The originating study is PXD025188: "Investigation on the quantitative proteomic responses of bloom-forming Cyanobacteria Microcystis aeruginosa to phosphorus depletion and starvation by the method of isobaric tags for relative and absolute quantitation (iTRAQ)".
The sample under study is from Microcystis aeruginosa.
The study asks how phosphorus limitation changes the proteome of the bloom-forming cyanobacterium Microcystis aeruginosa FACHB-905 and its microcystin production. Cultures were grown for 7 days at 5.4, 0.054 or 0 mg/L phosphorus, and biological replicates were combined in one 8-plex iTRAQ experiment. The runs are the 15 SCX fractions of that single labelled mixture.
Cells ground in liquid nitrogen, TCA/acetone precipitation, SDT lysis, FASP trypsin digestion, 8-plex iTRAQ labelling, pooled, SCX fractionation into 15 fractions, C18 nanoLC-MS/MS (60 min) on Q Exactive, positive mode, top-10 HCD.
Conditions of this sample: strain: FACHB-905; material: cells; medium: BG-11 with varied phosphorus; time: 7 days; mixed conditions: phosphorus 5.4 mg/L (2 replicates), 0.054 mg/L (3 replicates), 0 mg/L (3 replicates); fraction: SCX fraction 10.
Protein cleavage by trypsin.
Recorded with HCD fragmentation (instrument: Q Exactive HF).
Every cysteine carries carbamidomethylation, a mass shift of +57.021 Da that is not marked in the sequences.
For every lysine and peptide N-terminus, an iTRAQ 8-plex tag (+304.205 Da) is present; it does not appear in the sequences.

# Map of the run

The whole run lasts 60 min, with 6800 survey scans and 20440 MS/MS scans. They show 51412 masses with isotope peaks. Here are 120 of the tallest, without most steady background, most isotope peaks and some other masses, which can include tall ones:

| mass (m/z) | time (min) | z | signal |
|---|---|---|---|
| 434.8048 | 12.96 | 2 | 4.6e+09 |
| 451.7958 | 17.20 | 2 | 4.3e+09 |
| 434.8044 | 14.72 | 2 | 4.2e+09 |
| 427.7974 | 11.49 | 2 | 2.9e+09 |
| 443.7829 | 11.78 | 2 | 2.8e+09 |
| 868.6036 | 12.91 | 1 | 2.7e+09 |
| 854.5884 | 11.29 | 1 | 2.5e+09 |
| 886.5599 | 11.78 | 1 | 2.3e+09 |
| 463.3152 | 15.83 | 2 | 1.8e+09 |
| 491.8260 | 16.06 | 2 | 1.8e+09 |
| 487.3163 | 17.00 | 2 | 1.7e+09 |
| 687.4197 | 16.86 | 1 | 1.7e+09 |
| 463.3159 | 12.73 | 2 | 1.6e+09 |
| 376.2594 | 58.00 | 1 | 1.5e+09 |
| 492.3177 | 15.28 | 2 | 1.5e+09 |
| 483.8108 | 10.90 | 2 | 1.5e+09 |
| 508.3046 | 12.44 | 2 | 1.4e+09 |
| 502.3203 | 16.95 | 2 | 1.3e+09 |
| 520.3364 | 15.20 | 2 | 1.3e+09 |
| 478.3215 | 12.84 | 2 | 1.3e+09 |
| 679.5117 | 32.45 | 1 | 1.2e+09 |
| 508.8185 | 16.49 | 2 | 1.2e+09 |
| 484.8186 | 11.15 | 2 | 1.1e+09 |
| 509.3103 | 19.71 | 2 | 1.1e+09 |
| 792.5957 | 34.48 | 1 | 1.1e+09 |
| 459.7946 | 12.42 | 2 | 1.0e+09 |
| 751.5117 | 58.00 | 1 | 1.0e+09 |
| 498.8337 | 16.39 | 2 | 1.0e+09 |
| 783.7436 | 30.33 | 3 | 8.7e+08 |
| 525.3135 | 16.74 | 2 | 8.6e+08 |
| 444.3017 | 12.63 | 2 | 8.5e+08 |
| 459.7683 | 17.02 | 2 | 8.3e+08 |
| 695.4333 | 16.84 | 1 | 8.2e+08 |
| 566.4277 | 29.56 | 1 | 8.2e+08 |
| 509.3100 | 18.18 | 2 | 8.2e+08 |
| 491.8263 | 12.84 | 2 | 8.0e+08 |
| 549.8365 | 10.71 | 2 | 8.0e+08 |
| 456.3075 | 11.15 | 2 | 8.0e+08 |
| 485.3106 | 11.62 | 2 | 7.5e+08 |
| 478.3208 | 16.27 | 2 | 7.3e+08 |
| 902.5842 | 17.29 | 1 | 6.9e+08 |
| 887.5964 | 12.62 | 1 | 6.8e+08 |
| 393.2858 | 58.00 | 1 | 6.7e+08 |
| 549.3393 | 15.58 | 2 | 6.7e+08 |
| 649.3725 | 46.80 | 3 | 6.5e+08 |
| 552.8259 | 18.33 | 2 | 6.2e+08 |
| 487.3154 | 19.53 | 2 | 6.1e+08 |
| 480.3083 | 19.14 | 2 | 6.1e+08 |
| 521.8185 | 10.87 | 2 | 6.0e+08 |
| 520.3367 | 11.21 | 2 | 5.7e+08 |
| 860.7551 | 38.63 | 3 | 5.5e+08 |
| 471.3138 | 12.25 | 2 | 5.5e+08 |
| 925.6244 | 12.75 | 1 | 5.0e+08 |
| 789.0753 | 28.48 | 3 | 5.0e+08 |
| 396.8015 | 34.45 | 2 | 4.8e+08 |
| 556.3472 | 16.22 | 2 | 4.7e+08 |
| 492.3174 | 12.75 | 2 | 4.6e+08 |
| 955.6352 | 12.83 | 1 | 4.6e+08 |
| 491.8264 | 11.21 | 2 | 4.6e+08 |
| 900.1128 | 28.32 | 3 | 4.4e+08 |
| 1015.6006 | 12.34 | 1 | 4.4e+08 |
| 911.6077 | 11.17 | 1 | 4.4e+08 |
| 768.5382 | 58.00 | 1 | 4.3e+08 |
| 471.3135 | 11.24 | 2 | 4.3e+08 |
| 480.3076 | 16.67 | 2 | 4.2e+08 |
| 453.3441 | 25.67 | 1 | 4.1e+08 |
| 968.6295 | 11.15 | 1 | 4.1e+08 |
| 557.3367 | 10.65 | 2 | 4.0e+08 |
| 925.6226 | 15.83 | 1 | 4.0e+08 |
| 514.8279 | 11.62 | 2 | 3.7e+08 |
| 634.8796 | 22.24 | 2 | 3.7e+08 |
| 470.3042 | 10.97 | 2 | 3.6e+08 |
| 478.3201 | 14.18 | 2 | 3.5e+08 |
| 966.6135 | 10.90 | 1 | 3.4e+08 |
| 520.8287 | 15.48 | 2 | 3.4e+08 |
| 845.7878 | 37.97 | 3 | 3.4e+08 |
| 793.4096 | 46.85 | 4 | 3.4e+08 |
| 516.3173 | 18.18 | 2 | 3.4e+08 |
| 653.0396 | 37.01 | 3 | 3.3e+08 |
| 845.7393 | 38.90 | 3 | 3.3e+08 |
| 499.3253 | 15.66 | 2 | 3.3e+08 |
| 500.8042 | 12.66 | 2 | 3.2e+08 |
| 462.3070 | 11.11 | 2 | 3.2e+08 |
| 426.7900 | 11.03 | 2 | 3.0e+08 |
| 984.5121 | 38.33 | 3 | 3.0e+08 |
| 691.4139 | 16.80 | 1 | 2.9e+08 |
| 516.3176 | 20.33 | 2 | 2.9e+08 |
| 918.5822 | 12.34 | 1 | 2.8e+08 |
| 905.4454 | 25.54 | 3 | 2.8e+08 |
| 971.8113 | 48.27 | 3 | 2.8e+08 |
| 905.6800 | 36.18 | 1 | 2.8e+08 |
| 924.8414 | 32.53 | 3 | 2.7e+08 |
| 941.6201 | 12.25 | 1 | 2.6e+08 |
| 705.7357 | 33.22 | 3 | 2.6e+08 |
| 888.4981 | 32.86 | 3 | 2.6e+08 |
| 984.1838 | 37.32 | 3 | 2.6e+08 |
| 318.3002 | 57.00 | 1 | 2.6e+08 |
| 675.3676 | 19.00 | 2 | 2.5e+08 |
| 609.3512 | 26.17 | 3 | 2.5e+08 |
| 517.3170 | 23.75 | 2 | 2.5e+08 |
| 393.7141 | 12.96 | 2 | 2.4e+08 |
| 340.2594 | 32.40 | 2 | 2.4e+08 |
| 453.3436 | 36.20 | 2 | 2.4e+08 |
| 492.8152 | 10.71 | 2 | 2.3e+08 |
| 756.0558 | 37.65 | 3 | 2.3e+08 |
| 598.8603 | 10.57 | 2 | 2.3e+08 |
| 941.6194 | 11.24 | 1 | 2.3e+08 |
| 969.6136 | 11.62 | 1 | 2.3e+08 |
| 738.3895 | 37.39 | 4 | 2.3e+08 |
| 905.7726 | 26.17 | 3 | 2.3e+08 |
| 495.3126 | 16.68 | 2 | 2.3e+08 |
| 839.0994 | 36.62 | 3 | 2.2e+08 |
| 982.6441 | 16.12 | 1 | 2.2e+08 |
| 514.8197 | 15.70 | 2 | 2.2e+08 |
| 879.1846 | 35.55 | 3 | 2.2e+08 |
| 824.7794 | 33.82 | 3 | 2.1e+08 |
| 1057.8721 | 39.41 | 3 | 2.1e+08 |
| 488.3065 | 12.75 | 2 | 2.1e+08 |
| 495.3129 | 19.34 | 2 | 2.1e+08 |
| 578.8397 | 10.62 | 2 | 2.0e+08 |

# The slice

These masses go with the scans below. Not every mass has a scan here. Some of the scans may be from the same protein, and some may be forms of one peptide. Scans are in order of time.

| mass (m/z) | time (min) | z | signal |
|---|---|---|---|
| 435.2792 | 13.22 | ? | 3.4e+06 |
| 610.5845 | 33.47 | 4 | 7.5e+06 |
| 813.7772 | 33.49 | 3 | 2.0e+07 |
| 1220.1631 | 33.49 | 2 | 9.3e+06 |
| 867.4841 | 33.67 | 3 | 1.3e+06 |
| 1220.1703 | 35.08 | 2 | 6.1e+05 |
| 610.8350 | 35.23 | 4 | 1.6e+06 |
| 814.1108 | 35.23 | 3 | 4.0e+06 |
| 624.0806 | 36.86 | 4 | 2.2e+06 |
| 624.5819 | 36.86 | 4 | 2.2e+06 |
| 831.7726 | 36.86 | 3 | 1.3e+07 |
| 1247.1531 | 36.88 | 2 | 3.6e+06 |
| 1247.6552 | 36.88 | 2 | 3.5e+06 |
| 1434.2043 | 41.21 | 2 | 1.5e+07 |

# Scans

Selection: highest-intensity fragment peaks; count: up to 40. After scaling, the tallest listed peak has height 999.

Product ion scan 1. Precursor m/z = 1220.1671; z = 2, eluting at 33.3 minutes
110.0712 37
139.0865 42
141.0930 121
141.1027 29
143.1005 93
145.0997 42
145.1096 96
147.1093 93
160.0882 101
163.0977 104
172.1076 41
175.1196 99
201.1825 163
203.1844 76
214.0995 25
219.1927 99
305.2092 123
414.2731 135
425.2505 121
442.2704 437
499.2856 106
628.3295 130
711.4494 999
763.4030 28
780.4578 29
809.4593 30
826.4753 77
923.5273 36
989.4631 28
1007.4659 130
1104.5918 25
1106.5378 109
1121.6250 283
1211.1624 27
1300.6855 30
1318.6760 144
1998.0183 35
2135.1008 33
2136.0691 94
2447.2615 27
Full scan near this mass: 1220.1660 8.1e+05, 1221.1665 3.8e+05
Possible identities:
1. HGEYSEVLVPTPN(deam)GVIPIGR | very high
From: Carboxysome formation protein (ccmA, B0JPE1)
Fragment ions:
mz,ion
175.1196,y1
711.4494,y7
826.4753,y8
923.5273,y9
1121.6250,y11
442.2704,b1
499.2856,b2
628.3295,b3
1007.4659,b6
1106.5378,b7
1318.6760,b9
1104.5918,b18 2+
425.2505,y4-NH3
989.4631,b6-H2O
1300.6855,b9-H2O
414.2731,a1
1211.1624,precursor-H2O 2+
110.0712,Imm-H
305.2092,whole tag

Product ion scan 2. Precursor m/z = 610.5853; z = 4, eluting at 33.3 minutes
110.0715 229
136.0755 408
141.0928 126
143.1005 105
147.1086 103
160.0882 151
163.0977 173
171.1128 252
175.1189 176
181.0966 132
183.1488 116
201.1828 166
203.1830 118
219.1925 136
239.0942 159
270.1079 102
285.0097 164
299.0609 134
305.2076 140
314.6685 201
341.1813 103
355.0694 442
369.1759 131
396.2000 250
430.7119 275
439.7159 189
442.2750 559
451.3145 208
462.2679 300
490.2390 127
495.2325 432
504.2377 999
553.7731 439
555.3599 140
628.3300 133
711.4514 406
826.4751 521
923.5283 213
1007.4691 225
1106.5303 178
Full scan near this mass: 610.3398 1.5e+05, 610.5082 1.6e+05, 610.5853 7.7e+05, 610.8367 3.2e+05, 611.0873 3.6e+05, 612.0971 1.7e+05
Same neutral mass as scan 1, at another charge and at about the same time. Recurring here: that scan's b1, b3, b6, b7, y1, y7, y8 and y9.
Possible identities:
1. HGEYSEVLVPTPN(deam)GVIPIGR | very high
From: Carboxysome formation protein (ccmA, B0JPE1)
Fragment ions:
mz,ion
175.1189,y1
555.3599,y5
711.4514,y7
826.4751,y8
923.5283,y9
462.2679,y9 2+
442.2750,b1
628.3300,b3
314.6685,b3 2+
396.2000,b4 2+
439.7159,b5 2+
1007.4691,b6
504.2377,b6 2+
1106.5303,b7
553.7731,b7 2+
430.7119,b5-H2O 2+
495.2325,b6-H2O 2+
171.1128,int(IG)
270.1079,int(PN(deam)G)
369.1759,int(PN(deam)GV)
110.0715,Imm-H
136.0755,Imm-Y

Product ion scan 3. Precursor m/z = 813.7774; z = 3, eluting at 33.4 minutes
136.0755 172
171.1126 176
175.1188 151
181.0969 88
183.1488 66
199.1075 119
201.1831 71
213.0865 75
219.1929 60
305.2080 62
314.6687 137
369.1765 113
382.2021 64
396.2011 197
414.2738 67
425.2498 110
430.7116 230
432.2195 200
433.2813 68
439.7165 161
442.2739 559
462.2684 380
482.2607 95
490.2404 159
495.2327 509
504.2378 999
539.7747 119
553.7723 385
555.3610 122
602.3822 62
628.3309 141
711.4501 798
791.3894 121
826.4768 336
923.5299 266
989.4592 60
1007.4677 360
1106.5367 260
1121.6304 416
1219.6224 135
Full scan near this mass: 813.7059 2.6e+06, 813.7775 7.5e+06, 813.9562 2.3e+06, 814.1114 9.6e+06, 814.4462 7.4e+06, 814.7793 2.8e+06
The same neutral mass as scan 2, in a different charge state and at about the same time. Recurring here: that scan's b7, b7 2+, y1, y5, y7, y8, y9 and y9 2+.
Possible identities:
1. HGEYSEVLVPTPN(deam)GVIPIGR | very high
From: Carboxysome formation protein (ccmA, B0JPE1)
Fragment ions:
mz,ion
175.1188,y1
555.3610,y5
711.4501,y7
826.4768,y8
923.5299,y9
462.2684,y9 2+
1121.6304,y11
442.2739,b1
628.3309,b3
314.6687,b3 2+
791.3894,b4
396.2011,b4 2+
439.7165,b5 2+
1007.4677,b6
504.2378,b6 2+
1106.5367,b7
553.7723,b7 2+
1219.6224,b8
425.2498,y4-NH3
430.7116,b5-H2O 2+
989.4592,b6-H2O
495.2327,b6-H2O 2+
414.2738,a1
171.1126,int(IG)
181.0969,int(PT-H2O)
199.1075,int(PT)
213.0865,int(PN(deam))
369.1765,int(PN(deam)GV)
482.2607,int(PN(deam)GVI)
136.0755,Imm-Y

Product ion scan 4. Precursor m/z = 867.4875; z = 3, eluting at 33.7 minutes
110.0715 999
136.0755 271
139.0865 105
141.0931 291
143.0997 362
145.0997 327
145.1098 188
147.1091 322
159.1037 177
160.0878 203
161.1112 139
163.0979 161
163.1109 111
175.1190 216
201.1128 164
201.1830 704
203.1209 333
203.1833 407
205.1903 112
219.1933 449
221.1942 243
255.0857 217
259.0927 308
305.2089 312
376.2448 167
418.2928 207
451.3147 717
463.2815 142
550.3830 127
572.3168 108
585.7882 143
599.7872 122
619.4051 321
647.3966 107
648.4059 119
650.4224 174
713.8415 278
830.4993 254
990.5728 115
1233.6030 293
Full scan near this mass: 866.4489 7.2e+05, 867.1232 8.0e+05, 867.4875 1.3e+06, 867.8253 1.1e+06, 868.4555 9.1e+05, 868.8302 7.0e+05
Possible identities:
1. ASLAAGADSLMIEVHPNPAK | low
From: Carboxysome formation protein (ccmA, B0JPE1), if the peptide is right
Fragment ions:
mz,ion
451.3147,y1
619.4051,y3
830.4993,y5
376.2448,b1
463.2815,b2
647.3966,b4
110.0715,Imm-H
305.2089,whole tag

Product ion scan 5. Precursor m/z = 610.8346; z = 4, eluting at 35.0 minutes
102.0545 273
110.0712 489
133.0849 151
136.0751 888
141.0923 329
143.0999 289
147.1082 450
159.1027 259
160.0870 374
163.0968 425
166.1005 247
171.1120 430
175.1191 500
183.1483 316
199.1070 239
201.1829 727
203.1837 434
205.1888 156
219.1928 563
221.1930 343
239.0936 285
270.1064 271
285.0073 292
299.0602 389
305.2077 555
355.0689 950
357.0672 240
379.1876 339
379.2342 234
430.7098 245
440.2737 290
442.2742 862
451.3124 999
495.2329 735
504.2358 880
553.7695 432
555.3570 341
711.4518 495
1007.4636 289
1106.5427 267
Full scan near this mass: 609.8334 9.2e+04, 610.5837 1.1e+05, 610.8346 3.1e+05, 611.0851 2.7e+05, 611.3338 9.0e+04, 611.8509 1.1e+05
Possible identities:
1. HGEYSEVLVPTPN(deam)GVIPIGR isolated at M+1 | moderate
From: Carboxysome formation protein (ccmA, B0JPE1), if the peptide is right
Fragment ions:
mz,ion
175.1191,y1
555.3570,y5
711.4518,y7
442.2742,b1
1007.4636,b6
504.2358,b6 2+
1106.5427,b7
553.7695,b7 2+
430.7098,b5-H2O 2+
495.2329,b6-H2O 2+
270.1064,int(PN(deam)G)
102.0545,Imm-E
110.0712,Imm-H
136.0751,Imm-Y

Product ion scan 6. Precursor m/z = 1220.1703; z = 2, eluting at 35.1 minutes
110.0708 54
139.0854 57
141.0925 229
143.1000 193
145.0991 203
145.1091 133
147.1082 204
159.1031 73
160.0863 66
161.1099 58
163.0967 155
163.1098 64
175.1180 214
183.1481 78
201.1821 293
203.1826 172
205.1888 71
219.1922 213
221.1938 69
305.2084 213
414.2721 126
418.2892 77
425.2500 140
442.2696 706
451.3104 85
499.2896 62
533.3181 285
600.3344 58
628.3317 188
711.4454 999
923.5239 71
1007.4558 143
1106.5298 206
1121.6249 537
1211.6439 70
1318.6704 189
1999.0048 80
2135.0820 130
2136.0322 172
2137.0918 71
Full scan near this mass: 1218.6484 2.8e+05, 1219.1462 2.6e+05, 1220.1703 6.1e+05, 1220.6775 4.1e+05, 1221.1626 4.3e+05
Same precursor as scan 1, but 2 min later. Shared peaks include scan 1's b2, b3, b6, b7, y1, y7, y9 and y11.
Possible identities:
1. HGEYSEVLVPTPN(deam)GVIPIGR | high
From: Carboxysome formation protein (ccmA, B0JPE1)
Fragment ions:
mz,ion
175.1180,y1
711.4454,y7
923.5239,y9
1121.6249,y11
442.2696,b1
499.2896,b2
628.3317,b3
1007.4558,b6
1106.5298,b7
425.2500,y4-NH3
414.2721,a1
600.3344,a3
1211.6439,precursor-NH3 2+
110.0708,Imm-H
305.2084,whole tag

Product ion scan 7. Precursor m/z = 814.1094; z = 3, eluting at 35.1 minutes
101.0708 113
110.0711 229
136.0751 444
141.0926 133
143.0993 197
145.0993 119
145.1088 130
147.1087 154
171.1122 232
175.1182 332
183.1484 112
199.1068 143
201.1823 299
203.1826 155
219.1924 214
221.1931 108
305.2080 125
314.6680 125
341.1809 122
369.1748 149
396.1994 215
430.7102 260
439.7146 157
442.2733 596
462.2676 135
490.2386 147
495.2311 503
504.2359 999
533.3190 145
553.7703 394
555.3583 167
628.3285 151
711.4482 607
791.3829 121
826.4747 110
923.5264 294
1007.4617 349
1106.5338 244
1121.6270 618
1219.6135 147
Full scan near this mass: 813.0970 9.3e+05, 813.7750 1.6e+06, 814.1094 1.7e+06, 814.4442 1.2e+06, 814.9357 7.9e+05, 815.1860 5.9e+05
Possible identities:
1. HGEYSEVLVPTPN(deam)GVIPIGR isolated at M+1 | high
From: Carboxysome formation protein (ccmA, B0JPE1)
Fragment ions:
mz,ion
175.1182,y1
555.3583,y5
711.4482,y7
826.4747,y8
923.5264,y9
462.2676,y9 2+
1121.6270,y11
442.2733,b1
628.3285,b3
314.6680,b3 2+
791.3829,b4
396.1994,b4 2+
439.7146,b5 2+
1007.4617,b6
504.2359,b6 2+
1106.5338,b7
553.7703,b7 2+
1219.6135,b8
430.7102,b5-H2O 2+
495.2311,b6-H2O 2+
171.1122,int(IG)
199.1068,int(PT)
369.1748,int(PN(deam)GV)
110.0711,Imm-H
136.0751,Imm-Y
305.2080,whole tag

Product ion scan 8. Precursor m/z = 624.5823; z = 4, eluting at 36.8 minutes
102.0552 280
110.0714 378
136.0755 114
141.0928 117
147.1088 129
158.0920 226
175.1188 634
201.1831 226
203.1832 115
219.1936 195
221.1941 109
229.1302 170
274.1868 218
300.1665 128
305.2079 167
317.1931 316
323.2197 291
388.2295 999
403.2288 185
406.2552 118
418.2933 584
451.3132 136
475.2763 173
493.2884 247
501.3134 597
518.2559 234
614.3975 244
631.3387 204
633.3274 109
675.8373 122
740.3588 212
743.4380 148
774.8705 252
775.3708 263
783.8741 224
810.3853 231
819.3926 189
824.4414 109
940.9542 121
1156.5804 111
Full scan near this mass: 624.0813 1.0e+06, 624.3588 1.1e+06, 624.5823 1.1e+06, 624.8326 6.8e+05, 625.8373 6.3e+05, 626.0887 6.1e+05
Possible identities:
1. TSPYAFQGHGESALELLAAAR isolated at M+2 | very high
From: Carboxysome formation protein (ccmA, B0JPE1)
Fragment ions:
mz,ion
175.1188,y1
317.1931,y3
388.2295,y4
501.3134,y5
614.3975,y6
743.4380,y7
406.2552,b1
493.2884,b2
824.4414,b5
1156.5804,b8
675.8373,b10 2+
740.3588,b11 2+
783.8741,b12 2+
819.3926,b13 2+
158.0920,y1-NH3
229.1302,y2-NH3
300.1665,y3-NH3
475.2763,b2-H2O
774.8705,b12-H2O 2+
775.3708,b12-NH3 2+
810.3853,b13-H2O 2+
102.0552,Imm-E
110.0714,Imm-H
136.0755,Imm-Y

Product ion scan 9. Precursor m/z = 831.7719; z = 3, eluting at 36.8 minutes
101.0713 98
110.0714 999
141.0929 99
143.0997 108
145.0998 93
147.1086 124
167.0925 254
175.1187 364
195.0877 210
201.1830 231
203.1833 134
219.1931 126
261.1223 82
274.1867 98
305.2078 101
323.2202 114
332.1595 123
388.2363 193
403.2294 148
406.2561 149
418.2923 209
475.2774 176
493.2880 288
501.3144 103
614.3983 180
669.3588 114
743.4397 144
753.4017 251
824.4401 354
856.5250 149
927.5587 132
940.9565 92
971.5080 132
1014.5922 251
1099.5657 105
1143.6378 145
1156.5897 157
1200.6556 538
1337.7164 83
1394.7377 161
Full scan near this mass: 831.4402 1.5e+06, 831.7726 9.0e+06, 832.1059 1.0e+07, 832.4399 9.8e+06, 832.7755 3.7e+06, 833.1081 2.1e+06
Possible identities:
1. TSPYAFQGHGESALELLAAAR | very high
From: Carboxysome formation protein (ccmA, B0JPE1)
Fragment ions:
mz,ion
175.1187,y1
501.3144,y5
614.3983,y6
743.4397,y7
856.5250,y8
927.5587,y9
1014.5922,y10
1143.6378,y11
1200.6556,y12
1337.7164,y13
669.3588,y13 2+
1394.7377,y14
406.2561,b1
493.2880,b2
753.4017,b4
824.4401,b5
971.5080,b6
1099.5657,b7
1156.5897,b8
475.2774,b2-H2O
167.0925,int(GH-CO)
195.0877,int(GH)
261.1223,int(PY)
332.1595,int(PYA)
101.0713,Imm-Q
110.0714,Imm-H

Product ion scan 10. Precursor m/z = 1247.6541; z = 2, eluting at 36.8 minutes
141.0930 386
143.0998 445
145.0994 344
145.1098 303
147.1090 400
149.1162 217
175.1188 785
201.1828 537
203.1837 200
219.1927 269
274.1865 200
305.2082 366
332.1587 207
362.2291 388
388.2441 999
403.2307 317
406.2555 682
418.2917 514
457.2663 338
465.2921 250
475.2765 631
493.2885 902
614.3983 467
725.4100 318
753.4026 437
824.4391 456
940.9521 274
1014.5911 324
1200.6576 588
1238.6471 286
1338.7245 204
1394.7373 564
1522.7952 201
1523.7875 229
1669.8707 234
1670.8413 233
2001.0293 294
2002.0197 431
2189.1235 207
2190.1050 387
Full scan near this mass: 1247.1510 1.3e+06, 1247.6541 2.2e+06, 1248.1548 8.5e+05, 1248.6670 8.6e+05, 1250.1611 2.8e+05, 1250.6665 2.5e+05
Possible identities:
1. TSPYAFQGHGESALELLAAAR isolated at M+1 | high
2. TSPYAFQ(deam)GHGESALELLAAAR | very low
From: Carboxysome formation protein (ccmA, B0JPE1)
Fragment ions under the best match:
mz,ion
175.1188,y1
614.3983,y6
1014.5911,y10
1200.6576,y12
1394.7373,y14
1522.7952,y15
1669.8707,y16
2001.0293,y19
406.2555,b1
493.2885,b2
753.4026,b4
824.4391,b5
475.2765,b2-H2O
465.2921,a2
725.4100,a4
1238.6471,precursor-NH3 2+
332.1587,int(PYA)
1523.7875,y15 13C
2002.0197,y19 13C

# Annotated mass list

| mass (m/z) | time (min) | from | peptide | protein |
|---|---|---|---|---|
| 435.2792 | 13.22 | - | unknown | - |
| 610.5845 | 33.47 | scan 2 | HGEYSEVLVPTPN(deam)GVIPIGR | ccmA |
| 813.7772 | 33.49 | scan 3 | HGEYSEVLVPTPN(deam)GVIPIGR | ccmA |
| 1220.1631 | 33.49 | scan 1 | HGEYSEVLVPTPN(deam)GVIPIGR | ccmA |
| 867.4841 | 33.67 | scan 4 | ASLAAGADSLMIEVHPNPAK (uncertain) | ccmA, if the peptide is right |
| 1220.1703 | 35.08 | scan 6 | HGEYSEVLVPTPN(deam)GVIPIGR | ccmA |
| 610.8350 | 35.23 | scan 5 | HGEYSEVLVPTPN(deam)GVIPIGR isolated at M+1 (uncertain) | ccmA, if the peptide is right |
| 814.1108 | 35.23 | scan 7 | HGEYSEVLVPTPN(deam)GVIPIGR isolated at M+1 | ccmA |
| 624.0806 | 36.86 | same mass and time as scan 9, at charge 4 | TSPYAFQGHGESALELLAAAR | ccmA |
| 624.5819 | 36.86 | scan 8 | TSPYAFQGHGESALELLAAAR isolated at M+2 | ccmA |
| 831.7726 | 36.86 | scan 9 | TSPYAFQGHGESALELLAAAR | ccmA |
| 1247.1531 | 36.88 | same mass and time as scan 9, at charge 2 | TSPYAFQGHGESALELLAAAR | ccmA |
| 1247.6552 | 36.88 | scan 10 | TSPYAFQGHGESALELLAAAR isolated at M+1 | ccmA |
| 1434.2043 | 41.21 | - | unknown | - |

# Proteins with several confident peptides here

- Scans 1, 2, 3, 6, 7, 8, 9 and 10: 2 peptides of Carboxysome formation protein (ccmA, B0JPE1). These scans cover residues 79-98 and 141-161 of its 351 residues. Scans 4 and 5 may belong here too.